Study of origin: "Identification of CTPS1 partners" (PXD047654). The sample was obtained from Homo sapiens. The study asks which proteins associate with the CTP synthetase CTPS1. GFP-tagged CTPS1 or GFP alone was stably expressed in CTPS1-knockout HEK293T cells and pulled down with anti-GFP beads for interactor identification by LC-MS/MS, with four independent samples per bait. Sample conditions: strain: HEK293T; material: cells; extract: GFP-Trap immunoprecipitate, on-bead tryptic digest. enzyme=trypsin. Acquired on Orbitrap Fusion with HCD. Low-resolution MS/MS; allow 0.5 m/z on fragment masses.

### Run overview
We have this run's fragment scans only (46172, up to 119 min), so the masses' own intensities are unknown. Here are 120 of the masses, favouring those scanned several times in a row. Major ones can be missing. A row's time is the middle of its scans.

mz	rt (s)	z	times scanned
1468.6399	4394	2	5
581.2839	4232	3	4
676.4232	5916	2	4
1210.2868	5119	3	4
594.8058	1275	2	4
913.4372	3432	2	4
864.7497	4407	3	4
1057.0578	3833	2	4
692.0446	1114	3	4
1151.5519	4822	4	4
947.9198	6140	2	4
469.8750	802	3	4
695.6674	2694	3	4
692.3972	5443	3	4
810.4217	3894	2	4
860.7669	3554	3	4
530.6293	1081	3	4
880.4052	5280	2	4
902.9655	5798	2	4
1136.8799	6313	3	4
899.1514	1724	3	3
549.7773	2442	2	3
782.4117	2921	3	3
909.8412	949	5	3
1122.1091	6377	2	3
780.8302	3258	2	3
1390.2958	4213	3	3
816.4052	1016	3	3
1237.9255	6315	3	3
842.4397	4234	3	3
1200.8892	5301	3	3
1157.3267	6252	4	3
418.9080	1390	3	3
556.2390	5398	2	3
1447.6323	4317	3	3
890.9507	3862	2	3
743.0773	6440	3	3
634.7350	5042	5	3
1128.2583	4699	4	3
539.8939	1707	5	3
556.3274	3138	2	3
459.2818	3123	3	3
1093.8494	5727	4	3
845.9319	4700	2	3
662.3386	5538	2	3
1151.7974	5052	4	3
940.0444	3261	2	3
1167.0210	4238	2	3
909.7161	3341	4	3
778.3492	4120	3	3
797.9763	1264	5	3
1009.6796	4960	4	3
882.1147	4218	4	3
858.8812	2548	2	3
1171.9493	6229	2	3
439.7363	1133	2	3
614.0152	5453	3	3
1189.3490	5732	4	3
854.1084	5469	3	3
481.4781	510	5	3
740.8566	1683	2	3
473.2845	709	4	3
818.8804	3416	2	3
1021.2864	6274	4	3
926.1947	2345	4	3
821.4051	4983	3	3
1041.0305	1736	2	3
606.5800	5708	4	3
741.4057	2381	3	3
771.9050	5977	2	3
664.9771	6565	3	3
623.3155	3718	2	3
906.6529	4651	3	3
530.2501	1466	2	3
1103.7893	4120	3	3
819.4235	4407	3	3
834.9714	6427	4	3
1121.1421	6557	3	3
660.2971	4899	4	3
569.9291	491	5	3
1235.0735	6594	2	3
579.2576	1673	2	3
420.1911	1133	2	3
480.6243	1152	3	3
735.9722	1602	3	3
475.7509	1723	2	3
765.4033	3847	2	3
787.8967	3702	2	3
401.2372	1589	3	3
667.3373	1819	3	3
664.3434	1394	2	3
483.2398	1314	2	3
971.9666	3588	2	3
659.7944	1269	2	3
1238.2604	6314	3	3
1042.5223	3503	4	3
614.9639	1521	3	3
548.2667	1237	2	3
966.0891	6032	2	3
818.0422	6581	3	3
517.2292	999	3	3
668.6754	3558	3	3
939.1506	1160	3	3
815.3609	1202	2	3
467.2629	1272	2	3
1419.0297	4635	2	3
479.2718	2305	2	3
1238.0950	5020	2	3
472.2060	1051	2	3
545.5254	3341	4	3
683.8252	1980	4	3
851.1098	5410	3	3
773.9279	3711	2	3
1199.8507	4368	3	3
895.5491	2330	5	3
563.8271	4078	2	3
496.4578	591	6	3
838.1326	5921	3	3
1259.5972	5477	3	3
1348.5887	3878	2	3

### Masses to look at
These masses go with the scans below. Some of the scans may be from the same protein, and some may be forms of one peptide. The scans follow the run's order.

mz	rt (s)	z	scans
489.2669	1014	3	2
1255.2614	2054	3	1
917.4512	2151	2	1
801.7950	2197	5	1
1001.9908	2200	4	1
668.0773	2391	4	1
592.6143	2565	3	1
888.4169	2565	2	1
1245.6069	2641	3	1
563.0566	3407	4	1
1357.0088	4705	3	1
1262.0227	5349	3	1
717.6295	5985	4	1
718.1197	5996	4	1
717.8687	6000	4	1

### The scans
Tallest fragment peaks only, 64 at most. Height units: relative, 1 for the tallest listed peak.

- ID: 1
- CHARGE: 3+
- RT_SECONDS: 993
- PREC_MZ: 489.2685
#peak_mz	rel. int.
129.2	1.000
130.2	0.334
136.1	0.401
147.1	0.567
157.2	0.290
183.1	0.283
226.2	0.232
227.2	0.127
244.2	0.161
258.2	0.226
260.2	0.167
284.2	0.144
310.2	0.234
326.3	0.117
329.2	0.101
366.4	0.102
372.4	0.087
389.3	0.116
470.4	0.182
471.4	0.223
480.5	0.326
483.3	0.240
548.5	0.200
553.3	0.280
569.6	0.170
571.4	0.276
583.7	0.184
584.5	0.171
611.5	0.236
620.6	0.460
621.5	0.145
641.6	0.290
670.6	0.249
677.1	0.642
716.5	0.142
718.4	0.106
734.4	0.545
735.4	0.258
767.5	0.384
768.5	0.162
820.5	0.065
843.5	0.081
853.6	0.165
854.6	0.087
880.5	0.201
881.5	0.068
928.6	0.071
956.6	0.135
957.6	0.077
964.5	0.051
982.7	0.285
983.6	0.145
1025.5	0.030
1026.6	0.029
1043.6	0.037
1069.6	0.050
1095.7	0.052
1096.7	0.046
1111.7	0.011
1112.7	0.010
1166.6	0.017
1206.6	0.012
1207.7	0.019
Best hit: IADAIENKTTVYK
Probability correct: 0.99
Also possible: -
Fragment annotation: 129.2: y1-H2O, 136.1: imm Y, 147.1: y1, 157.2: a2, 310.2: y2, 548.5: y9(2+), 583.7: y10(2+), 611.5: y5, 641.6: y11(2+), 677.1: y12(2+), 853.6: y7, 854.6: y7 iso1, 928.6: a9, 956.6: b9, 957.6: b9 iso1, 964.5: y8-H2O, 982.7: y8, 983.6: y8 iso1, 1095.7: y9, 1166.6: y10

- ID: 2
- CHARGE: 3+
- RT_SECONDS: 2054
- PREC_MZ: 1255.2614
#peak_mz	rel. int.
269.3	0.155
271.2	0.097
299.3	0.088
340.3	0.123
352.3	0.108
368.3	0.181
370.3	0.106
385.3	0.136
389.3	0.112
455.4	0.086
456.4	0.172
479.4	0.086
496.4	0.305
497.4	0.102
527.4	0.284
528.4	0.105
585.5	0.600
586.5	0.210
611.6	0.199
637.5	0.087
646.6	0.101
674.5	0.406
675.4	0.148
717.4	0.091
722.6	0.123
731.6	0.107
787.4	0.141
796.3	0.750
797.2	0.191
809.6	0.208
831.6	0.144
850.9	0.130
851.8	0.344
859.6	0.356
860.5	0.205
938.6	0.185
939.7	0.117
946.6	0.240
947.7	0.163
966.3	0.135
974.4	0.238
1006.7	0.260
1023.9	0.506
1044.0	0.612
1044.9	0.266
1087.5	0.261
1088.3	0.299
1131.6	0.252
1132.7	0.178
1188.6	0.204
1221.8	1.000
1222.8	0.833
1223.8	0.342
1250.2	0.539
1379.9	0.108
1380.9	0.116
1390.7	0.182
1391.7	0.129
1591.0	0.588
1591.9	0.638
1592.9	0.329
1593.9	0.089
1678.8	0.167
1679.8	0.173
Best hit: NRNAAFGQSGGAGSDSNSPGNVQPNSAPSVESHPVLEK
Probability correct: 0.99
Also possible: -
Fragment annotation: 271.2: b2, 368.3: b3-NH3, 385.3: b3, 389.3: y3, 456.4: b4, 527.4: b5, 528.4: b5 iso1, 585.5: y5, 586.5: y5 iso1, 611.6: y11(2+), 674.5: b6, 675.4: b6 iso1, 722.6: y6, 731.6: b7, 796.3: y15(2+) or b17(2+), 809.6: y7, 859.6: b8, 860.5: b8 iso1, 938.6: y8, 939.7: y8 iso1, 946.6: b9, 947.7: b9 iso1, 974.4: b21(2+), 1023.9: b22(2+), 1044.0: y20(2+), 1087.5: b23(2+) or y21(2+), 1131.6: b12, 1132.7: b12 iso1, 1188.6: b13, 1221.8: y11, 1222.8: y11 iso1, 1379.9: y13, 1390.7: b15, 1391.7: b15 iso1, 1591.0: y15, 1591.9: b17, 1592.9: b17 iso1, 1678.8: b18, 1679.8: b18 iso1

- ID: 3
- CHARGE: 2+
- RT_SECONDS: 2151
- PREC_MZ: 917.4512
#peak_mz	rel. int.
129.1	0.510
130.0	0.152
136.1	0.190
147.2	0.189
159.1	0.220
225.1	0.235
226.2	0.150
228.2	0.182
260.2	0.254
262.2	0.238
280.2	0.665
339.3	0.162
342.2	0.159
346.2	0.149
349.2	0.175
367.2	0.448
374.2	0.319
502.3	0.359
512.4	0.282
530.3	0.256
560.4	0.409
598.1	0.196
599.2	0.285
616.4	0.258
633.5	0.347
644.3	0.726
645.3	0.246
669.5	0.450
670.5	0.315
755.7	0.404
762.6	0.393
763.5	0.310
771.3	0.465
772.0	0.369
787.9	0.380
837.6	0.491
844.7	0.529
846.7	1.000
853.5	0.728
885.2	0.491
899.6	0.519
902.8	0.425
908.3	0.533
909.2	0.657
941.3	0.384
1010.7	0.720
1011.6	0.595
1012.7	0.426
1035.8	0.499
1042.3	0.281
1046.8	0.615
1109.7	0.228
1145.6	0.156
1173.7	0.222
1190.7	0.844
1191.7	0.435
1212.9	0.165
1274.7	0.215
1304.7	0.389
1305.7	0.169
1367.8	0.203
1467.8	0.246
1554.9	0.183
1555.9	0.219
Best hit: AAHSYNPKEFEWNLK
Probability correct: 0.99
Also possible: -
Fragment annotation: 129.1: y1-H2O, 136.1: imm Y, 147.2: y1, 159.1: imm W, 260.2: y2, 262.2: b3-H2O, 280.2: b3, 339.3: a4, 349.2: b4-H2O, 367.2: b4, 374.2: y3, 502.3: a5, 512.4: b5-H2O, 530.3: b5, 560.4: y4, 616.4: a6, 644.3: b6, 645.3: b6 iso1, 787.9: b13(2+), 844.7: b14(2+), 846.7: y13(2+), 908.3: p-H2O(2+), 1145.6: b10, 1173.7: y9-NH3, 1190.7: y9, 1191.7: y9 iso1, 1274.7: b11, 1304.7: y10, 1305.7: y10 iso1, 1467.8: y11, 1554.9: y12, 1555.9: y12 iso1

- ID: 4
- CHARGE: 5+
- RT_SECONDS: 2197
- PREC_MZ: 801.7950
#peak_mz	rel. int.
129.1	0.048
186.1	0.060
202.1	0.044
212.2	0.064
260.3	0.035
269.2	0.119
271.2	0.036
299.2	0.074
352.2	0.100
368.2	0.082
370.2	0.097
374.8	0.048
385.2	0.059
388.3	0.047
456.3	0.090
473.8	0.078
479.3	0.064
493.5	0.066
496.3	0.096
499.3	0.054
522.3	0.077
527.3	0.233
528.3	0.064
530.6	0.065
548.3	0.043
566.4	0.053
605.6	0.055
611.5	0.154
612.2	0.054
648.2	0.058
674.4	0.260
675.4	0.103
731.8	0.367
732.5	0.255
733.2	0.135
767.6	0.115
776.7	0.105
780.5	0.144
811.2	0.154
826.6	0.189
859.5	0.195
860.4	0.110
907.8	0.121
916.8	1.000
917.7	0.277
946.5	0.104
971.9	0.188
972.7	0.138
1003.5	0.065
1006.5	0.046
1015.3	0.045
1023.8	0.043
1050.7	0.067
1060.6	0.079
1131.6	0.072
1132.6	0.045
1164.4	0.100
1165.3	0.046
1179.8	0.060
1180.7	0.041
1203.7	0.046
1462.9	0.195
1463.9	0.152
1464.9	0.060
Against scan 2, the neutral mass is about 241.18 Da heavier. The peaks in common include that scan's b3, b4, b5, b6, b8, b9, b12 and b22(2+). Shifted by that mass, divided by the ion's charge: that scan's y5 to 826.6 (y7 here), y7 to 1050.7 (y9 here), y8 to 1179.8 (y10 here), y11 to 1462.9 (y13 here), y11(2+) to 731.8 (y13(2+) here).
Best hit: NRNAAFGQSGGAGSDSNSPGNVQPNSAPSVESHPVLEKLK
Probability correct: 0.99
Also possible: -
Fragment annotation: 129.1: y1-H2O, 260.3: y2, 271.2: b2, 368.2: b3-NH3, 385.2: b3, 388.3: y3, 456.3: b4, 473.8: b9(2+), 527.3: b5, 528.3: b5 iso1, 566.4: b12(2+), 674.4: b6, 675.4: b6 iso1, 731.8: y13(2+), 767.6: y14(2+), 776.7: y22(3+), 811.2: y15(2+), 826.6: y7, 859.5: b8, 860.4: b8 iso1, 916.8: b20(2+) or y17(2+), 946.5: b9, 1003.5: b10, 1023.8: b22(2+), 1050.7: y9, 1060.6: b11, 1131.6: b12, 1132.6: b12 iso1, 1164.4: y22(2+), 1179.8: y10, 1180.7: y10 iso1, 1462.9: y13, 1463.9: y13 iso1

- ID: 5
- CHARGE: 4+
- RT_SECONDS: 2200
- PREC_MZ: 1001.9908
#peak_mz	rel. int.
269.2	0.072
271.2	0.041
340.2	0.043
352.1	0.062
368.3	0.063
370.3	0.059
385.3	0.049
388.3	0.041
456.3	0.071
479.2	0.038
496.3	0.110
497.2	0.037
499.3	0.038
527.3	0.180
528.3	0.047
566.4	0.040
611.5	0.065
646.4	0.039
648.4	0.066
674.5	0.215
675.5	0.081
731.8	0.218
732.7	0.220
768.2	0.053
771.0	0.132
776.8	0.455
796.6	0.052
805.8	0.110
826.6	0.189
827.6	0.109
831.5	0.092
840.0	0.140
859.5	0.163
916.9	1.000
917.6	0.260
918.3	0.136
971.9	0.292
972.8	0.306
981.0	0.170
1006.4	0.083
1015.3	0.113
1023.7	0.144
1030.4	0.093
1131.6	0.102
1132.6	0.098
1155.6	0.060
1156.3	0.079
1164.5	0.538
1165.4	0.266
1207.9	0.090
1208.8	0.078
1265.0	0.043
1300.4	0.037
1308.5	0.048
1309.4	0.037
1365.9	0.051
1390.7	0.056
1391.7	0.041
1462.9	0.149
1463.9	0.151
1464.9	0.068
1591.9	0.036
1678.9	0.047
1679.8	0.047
Same neutral mass as scan 4, at another charge and at about the same time. Recurring here: that scan's b12, b12(2+), b22(2+), y3, y7, y13, y22(2+) and y22(3+).
Best hit: NRNAAFGQSGGAGSDSNSPGNVQPNSAPSVESHPVLEKLK
Probability correct: 0.99
Also possible: -
Fragment annotation: 271.2: b2, 368.3: b3-NH3, 385.3: b3, 388.3: y3, 456.3: b4, 527.3: b5, 528.3: b5 iso1, 566.4: b12(2+), 646.4: a6, 674.5: b6, 675.5: b6 iso1, 776.8: y22(3+), 796.6: b17(2+), 805.8: y23(3+), 826.6: y7, 827.6: y7 iso1, 831.5: a8, 840.0: b18(2+), 859.5: b8, 916.9: b20(2+) or y17(2+), 981.0: y18(2+), 1023.7: b22(2+), 1030.4: y19(2+), 1131.6: b12, 1164.5: y22(2+), 1207.9: y23(2+), 1265.0: y24(2+), 1308.5: y25(2+), 1390.7: b15, 1391.7: b15 iso1, 1462.9: y13, 1463.9: y13 iso1, 1591.9: b17, 1678.9: b18, 1679.8: b18 iso1

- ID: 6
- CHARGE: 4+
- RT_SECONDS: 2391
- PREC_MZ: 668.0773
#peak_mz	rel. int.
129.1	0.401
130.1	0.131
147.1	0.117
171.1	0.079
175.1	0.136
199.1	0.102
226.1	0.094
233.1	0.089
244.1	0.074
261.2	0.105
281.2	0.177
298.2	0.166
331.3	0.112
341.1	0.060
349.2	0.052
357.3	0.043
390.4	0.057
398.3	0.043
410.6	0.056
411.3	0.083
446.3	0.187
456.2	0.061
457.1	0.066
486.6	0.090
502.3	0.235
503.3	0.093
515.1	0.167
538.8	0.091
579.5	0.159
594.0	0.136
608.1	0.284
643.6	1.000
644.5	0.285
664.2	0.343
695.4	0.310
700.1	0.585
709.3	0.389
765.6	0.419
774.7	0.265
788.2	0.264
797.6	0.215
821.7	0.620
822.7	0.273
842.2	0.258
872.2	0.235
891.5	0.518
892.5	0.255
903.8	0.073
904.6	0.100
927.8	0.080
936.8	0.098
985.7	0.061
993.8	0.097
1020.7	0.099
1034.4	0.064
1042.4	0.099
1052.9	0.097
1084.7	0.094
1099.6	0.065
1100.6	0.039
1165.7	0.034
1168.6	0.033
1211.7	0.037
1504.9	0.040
Best hit: KEM[Oxidation]ITMLHYDLLHHPYEPSGNK
Probability correct: 0.45
Also possible: KEMITM[Oxidation]LHYDLLHHPYEPSGNK (prob. 0.40)
The fragments leave the site open.
Fragment annotation under the best match: 129.1: y1-H2O, 147.1: y1, 244.1: y2-NH3, 261.2: y2, 446.3: y8(2+), 502.3: y5, 503.3: y5 iso1, 515.1: y9(2+), 594.0: b14(3+), 821.7: b13(2+), 891.5: y8, 892.5: y8 iso1, 903.8: y15(2+), 1084.7: b17(2+), 1165.7: y10, 1504.9: b12

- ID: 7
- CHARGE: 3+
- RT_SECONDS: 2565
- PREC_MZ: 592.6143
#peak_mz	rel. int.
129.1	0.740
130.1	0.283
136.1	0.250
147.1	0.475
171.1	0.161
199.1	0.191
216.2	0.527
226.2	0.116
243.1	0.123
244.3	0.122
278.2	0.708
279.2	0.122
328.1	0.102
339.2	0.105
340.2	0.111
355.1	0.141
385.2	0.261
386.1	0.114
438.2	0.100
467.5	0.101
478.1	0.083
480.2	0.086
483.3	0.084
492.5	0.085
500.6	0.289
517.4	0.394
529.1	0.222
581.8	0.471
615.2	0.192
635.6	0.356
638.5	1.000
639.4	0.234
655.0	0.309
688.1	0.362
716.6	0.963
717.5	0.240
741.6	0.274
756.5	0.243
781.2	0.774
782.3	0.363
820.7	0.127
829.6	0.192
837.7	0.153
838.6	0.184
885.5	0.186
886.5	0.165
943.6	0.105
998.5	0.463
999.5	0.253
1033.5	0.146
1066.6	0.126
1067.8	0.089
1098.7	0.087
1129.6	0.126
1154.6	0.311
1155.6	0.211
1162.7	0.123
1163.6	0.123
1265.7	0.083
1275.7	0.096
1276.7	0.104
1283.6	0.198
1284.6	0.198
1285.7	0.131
Best hit: TNEGVIEFRSYSDMK
Probability correct: 0.99
Also possible: -
Fragment annotation: 129.1: y1-H2O, 136.1: imm Y, 147.1: y1, 199.1: b2-NH3, 216.2: b2, 278.2: y2, 328.1: b3-NH3, 385.2: b4-NH3, 478.1: y12(3+), 480.2: y4, 483.3: b5-H2O, 517.4: y8(2+), 581.8: y9(2+), 638.5: y10(2+), 688.1: y11(2+), 716.6: y12(2+), 781.2: y13(2+), 1033.5: y8, 1162.7: y9, 1275.7: y10

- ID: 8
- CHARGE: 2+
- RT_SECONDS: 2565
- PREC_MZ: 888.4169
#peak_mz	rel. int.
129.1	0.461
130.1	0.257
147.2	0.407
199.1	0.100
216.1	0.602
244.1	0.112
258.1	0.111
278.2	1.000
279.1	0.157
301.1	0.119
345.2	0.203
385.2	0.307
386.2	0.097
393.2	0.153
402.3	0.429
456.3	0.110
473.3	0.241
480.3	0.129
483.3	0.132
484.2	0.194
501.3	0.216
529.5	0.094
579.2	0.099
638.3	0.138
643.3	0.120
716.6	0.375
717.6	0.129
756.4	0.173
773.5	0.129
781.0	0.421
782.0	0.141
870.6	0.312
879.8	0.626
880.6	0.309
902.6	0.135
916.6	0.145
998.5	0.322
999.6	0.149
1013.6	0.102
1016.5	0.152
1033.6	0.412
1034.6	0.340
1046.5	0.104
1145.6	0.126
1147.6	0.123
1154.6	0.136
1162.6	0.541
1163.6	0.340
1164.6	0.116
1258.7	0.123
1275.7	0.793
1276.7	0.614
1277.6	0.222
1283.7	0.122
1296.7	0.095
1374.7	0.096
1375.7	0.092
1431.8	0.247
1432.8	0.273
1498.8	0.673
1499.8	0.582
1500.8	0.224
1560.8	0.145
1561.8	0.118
The same neutral mass as scan 7, in a different charge state and at about the same time. Recurring here: that scan's y2, y4, y8, y9, y10, y10(2+), y12(2+) and y13(2+).
Best hit: TNEGVIEFRSYSDMK
Probability correct: 0.99
Also possible: -
Fragment annotation: 129.1: y1-H2O, 147.2: y1, 199.1: b2-NH3, 216.1: b2, 278.2: y2, 345.2: b3, 385.2: b4-NH3, 386.2: b4-NH3 iso1, 393.2: y3, 402.3: b4, 473.3: a5, 480.3: y4, 483.3: b5-H2O, 484.2: b5-NH3, 501.3: b5, 638.3: y10(2+), 643.3: y5, 716.6: y12(2+), 781.0: y13(2+), 879.8: p-H2O(2+), 1016.5: y8-NH3, 1033.6: y8, 1034.6: y8 iso1, 1046.5: b9, 1145.6: y9-NH3, 1162.6: y9, 1163.6: y9 iso1, 1258.7: y10-NH3, 1275.7: y10, 1276.7: y10 iso1, 1296.7: b11, 1374.7: y11, 1375.7: y11 iso1, 1431.8: y12, 1432.8: y12 iso1, 1498.8: b13, 1499.8: b13 iso1, 1560.8: y13, 1561.8: y13 iso1

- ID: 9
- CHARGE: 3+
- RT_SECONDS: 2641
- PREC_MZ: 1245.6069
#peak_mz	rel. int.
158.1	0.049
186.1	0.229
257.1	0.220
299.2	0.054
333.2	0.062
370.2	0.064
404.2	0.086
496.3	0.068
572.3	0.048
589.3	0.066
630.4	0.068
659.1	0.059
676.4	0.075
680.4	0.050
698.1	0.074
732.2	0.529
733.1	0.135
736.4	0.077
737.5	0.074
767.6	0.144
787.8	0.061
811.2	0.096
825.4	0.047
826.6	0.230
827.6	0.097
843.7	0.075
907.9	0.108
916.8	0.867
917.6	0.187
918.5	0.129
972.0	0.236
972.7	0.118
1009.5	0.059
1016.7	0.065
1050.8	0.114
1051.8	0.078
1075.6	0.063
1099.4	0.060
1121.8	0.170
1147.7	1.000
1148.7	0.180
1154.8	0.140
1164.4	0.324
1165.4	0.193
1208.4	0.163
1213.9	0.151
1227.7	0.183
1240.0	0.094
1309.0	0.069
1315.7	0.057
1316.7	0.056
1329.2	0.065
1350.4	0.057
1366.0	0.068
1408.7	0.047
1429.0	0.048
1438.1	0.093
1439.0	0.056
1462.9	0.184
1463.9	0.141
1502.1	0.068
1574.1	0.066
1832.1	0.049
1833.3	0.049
Against scan 5, the neutral mass is about 270.14 Da lighter. The peaks in common include that scan's y7, y13 and y22(2+). Moved by the same mass: that scan's b4 to 186.1 (b2 here), b5 to 257.1 (b3 here), b6 to 404.2 (b4 here), b8 to 589.3 (b6 here), b18 to 1408.7 (b16 here).
Best hit: NAAFGQSGGAGSDSNSPGNVQPNSAPSVESHPVLEKLK
Probability correct: 0.90
Also possible: -
Fragment annotation: 158.1: a2, 186.1: b2, 257.1: b3, 404.2: b4, 572.3: b6-NH3, 589.3: b6, 630.4: y5, 676.4: b7, 732.2: y13(2+), 767.6: y14(2+), 811.2: y15(2+), 826.6: y7, 827.6: y7 iso1, 843.7: y24(3+), 916.8: y17(2+), 1050.8: y9, 1051.8: y9 iso1, 1164.4: y22(2+), 1240.0: p-H2O(3+), 1408.7: b16, 1438.1: y28(2+), 1462.9: y13, 1463.9: y13 iso1, 1502.1: y30(2+), 1574.1: y32(2+), 1832.1: y17

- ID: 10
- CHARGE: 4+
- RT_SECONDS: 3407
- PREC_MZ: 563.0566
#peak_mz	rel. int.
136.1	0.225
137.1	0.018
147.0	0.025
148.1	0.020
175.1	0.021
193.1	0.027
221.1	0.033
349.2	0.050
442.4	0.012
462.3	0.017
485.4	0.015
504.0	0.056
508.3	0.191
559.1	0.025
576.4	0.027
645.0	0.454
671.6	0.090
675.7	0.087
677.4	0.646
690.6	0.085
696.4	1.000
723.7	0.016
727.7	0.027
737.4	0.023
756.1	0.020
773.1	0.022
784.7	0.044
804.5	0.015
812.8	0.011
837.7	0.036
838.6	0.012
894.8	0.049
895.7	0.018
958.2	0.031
Best hit: YGPPVRTEYRLIVENLSSR
Probability correct: 0.99
Also possible: -
Fragment annotation: 136.1: imm Y, 175.1: y1, 193.1: a2, 221.1: b2, 349.2: y3, 462.3: y4, 576.4: y5, 645.0: y16(3+), 675.7: y11(2+), 677.4: y17(3+), 696.4: y18(3+), 773.1: b13(2+), 804.5: y7, 837.7: b14(2+), 894.8: b15(2+)

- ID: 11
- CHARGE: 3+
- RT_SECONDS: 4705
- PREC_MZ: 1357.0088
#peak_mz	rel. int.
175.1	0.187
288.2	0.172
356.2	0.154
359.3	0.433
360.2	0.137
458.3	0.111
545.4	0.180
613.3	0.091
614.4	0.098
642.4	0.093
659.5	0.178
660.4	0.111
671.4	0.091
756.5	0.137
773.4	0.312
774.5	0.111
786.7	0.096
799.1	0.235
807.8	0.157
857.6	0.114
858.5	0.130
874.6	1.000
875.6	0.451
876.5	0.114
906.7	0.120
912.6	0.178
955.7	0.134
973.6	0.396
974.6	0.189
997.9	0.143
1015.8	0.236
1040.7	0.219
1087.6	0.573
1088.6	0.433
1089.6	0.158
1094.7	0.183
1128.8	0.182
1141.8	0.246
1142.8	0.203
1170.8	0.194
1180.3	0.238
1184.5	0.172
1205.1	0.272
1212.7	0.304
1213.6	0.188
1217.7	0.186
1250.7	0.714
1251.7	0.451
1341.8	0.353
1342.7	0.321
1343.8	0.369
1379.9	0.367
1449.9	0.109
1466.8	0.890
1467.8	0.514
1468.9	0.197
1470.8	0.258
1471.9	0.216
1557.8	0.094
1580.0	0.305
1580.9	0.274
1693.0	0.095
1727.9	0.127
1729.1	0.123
Best hit: VGQASEIARQTAEESGITNSASSTLLSEYNVTNNSVALR isolated at M+1
Probability correct: 0.95
Also possible: -
Fragment annotation: 175.1: y1, 288.2: y2, 356.2: b4, 359.3: y3, 360.2: y3 iso1, 458.3: y4, 545.4: y5, 642.4: y6-NH3, 659.5: y6, 671.4: b13(2+), 756.5: b8, 773.4: y7, 774.5: y7 iso1, 857.6: y8-NH3, 874.6: y8, 875.6: y8 iso1, 912.6: b9, 955.7: y9-H2O, 973.6: y9, 974.6: y9 iso1, 1015.8: b20(2+), 1040.7: b10, 1087.6: y10, 1088.6: y10 iso1, 1094.7: b22(2+), 1128.8: y32(3+), 1141.8: b11, 1142.8: b11 iso1, 1212.7: b12, 1213.6: b12 iso1, 1250.7: y11, 1251.7: y11 iso1, 1341.8: b13, 1342.7: b13 iso1, 1379.9: y12, 1449.9: y13-NH3, 1466.8: y13, 1467.8: y13 iso1, 1470.8: b14, 1471.9: b14 iso1, 1557.8: b15, 1580.0: y14, 1580.9: y14 iso1, 1693.0: y15, 1727.9: b17, 1729.1: b17 iso1

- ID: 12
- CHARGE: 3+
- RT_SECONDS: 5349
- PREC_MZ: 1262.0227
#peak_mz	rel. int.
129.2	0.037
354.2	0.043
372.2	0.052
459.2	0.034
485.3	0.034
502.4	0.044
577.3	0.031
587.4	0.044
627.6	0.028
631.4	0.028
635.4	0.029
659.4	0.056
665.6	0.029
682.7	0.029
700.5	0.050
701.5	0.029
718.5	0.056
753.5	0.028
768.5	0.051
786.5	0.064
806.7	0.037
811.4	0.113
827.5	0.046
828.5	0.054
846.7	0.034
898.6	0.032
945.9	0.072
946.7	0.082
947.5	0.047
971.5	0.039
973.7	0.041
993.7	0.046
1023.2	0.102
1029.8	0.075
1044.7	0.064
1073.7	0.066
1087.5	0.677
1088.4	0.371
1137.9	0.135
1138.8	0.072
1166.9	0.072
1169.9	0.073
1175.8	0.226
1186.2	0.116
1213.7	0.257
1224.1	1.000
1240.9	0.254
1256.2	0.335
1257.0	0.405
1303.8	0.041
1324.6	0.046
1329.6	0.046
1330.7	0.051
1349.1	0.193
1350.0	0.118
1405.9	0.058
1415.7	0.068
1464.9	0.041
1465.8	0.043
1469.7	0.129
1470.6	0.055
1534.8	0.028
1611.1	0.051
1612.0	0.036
Best hit: DLPRPSEVN[Deamidated]ETILRPLNVEPPLTDLQKSEELIK
Probability correct: 0.35
Also possible: DLPRPSEVNETILRPLN[Deamidated]VEPPLTDLQKSEELIK (prob. 0.25)
The fragments leave the site open.
Fragment annotation under the best match: 129.2: y1-H2O, 485.3: y4-NH3, 502.4: y4, 631.4: y5, 700.5: y6-H2O, 701.5: y6-H2O iso1, 718.5: y6, 811.4: b14(2+) or y21(3+), 828.5: y7-H2O, 846.7: y7, 973.7: b17(2+), 1023.2: b18(2+) or b27(3+), 1087.5: y9 or b19(2+), 1137.9: b30(3+), 1175.8: b21-H2O(2+) or b31(3+), 1186.2: y31(3+), 1213.7: b32(3+), 1224.1: y32(3+), 1240.9: b22(2+), 1256.2: p-H2O(3+), 1303.8: y11, 1324.6: a12, 1349.1: b24(2+), 1405.9: b25(2+), 1465.8: b13, 1469.7: b26(2+), 1611.1: y14, 1612.0: y14 iso1

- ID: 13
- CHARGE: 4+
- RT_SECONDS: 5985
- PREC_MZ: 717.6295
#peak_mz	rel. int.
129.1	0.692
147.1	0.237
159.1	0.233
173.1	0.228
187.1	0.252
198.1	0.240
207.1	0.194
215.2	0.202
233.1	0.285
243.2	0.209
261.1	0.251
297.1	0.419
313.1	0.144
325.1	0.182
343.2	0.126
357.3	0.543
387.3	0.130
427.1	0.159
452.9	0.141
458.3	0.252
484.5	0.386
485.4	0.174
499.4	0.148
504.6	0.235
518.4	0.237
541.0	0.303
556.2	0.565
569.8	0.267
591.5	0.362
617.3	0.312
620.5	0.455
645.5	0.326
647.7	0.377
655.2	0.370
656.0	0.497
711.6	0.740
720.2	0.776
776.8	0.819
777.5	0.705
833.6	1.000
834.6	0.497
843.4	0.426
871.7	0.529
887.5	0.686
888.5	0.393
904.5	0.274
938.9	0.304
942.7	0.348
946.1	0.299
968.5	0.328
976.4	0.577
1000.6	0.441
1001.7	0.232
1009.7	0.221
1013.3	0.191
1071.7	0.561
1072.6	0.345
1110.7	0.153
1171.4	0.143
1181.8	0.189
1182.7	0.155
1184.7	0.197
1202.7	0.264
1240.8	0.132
Best hit: TPASQDRILQEAQNLMALTNVDTPLK
Probability correct: 0.98
Also possible: -
Fragment annotation: 129.1: y1-H2O, 147.1: y1, 243.2: y2-NH3 or b5(2+), 357.3: b4 or y3, 458.3: y4, 620.5: b11(2+), 656.0: b12(2+), 720.2: b13(2+), 776.8: b14(2+), 833.6: b15(2+), 887.5: y8, 888.5: y8 iso1, 1000.6: y9, 1001.7: y9 iso1, 1071.7: y10, 1072.6: y10 iso1, 1110.7: b10, 1184.7: y11-H2O, 1202.7: y11

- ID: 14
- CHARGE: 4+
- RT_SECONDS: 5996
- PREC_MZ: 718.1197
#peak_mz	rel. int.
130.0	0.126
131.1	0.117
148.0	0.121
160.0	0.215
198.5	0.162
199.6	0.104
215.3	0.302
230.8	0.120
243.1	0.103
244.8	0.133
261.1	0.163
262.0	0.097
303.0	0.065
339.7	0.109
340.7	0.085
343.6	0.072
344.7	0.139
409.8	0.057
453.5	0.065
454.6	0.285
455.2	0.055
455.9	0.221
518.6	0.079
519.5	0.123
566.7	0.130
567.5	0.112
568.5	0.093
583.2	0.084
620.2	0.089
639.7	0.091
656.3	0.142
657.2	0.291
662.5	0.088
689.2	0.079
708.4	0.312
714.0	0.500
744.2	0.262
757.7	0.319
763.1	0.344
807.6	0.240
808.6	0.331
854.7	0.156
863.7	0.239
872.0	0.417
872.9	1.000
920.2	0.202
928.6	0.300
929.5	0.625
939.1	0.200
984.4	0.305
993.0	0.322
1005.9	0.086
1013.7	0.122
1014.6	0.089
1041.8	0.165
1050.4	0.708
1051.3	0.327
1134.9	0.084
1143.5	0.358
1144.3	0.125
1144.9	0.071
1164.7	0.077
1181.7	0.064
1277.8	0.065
Best hit: QLNDLWDQIEQAHLELRTFEELK isolated at M+1
Probability correct: 0.95
Also possible: -
Fragment annotation: 518.6: y8(2+), 708.4: y11(2+), 807.6: y13(2+), 872.0: y14(2+), 928.6: y15(2+), 993.0: y16(2+), 1050.4: y17(2+), 1143.5: y18(2+), 1164.7: y9, 1277.8: y10

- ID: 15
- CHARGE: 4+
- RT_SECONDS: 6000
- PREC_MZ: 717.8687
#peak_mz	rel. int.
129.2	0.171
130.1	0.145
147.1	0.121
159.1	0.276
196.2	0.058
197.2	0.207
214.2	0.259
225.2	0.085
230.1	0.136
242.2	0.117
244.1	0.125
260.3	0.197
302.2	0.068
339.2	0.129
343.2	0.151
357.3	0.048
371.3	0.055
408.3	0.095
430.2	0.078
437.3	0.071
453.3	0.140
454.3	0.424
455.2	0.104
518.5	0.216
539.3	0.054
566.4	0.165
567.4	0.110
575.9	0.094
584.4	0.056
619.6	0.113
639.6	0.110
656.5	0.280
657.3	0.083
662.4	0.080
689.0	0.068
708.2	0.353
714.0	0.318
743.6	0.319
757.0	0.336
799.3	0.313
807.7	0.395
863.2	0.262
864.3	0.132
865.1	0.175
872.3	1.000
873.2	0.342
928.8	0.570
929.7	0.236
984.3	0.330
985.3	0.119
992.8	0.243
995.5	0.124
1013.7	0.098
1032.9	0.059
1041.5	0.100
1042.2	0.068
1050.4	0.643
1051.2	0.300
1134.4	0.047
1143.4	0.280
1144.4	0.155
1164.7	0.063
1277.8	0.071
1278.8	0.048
Best hit: QLNDLWDQIEQAHLELRTFEELK
Probability correct: 0.99
Also possible: -
Fragment annotation: 129.2: y1-H2O, 147.1: y1, 159.1: imm W, 214.2: a2, 225.2: b2-NH3, 242.2: b2 or y2-H2O, 260.3: y2, 339.2: b3-NH3, 371.3: y3-H2O, 453.3: b4-H2O, 454.3: b4-NH3, 455.2: b4-NH3 iso1, 518.5: y8(2+) or y4, 566.4: b5-H2O, 584.4: b5, 619.6: y15(3+), 639.6: y10(2+), 708.2: y11(2+), 743.6: y12(2+), 807.7: y13(2+), 872.3: y14(2+), 928.8: y15(2+), 992.8: y16(2+), 995.5: b8-H2O, 1013.7: b8, 1050.4: y17(2+), 1143.4: y18(2+), 1164.7: y9, 1277.8: y10, 1278.8: y10 iso1

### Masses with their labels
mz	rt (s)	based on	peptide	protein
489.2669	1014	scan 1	IADAIENKTTVYK	GNL3L
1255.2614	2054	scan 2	NRNAAFGQSGGAGSDSNSPGNVQPNSAPSVESHPVLEK	YTHDF1
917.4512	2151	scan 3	AAHSYNPKEFEWNLK	YTHDF1
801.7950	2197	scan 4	NRNAAFGQSGGAGSDSNSPGNVQPNSAPSVESHPVLEKLK	YTHDF1
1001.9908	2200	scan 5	NRNAAFGQSGGAGSDSNSPGNVQPNSAPSVESHPVLEKLK	YTHDF1
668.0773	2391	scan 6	KEM[Oxidation]ITMLHYDLLHHPYEPSGNK (site uncertain)	CDC5L
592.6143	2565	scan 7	TNEGVIEFRSYSDMK	SRSF6
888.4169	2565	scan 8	TNEGVIEFRSYSDMK	SRSF6
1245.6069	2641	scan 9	NAAFGQSGGAGSDSNSPGNVQPNSAPSVESHPVLEKLK	YTHDF1
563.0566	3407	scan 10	YGPPVRTEYRLIVENLSSR	SRSF6
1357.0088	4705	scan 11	VGQASEIARQTAEESGITNSASSTLLSEYNVTNNSVALR isolated at M+1	CDC5L
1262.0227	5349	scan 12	DLPRPSEVN[Deamidated]ETILRPLNVEPPLTDLQKSEELIK (only a guess)	CDC5L, if the peptide is right
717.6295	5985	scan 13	TPASQDRILQEAQNLMALTNVDTPLK	CDC5L
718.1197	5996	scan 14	QLNDLWDQIEQAHLELRTFEELK isolated at M+1	CDC5L
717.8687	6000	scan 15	QLNDLWDQIEQAHLELRTFEELK	CDC5L

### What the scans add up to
- Scans 2, 3, 4, 5 and 9: 4 peptides of YTH domain-containing family protein 1 (YTHDF1, Q9BYJ9). These scans cover residues 333-387 of its 559 residues.
- Scans 6, 11, 13, 14 and 15: 4 peptides of Cell division cycle 5-like protein (CDC5L, Q99459). These scans cover residues 313-351, 355-380, 577-598 and 734-756 of its 802 residues. Scan 12 may belong here too.
- Scans 7, 8 and 10: 2 peptides of Serine/arginine-rich splicing factor 6 (SRSF6, Q13247). These scans cover residues 102-120 and 146-160 of its 344 residues.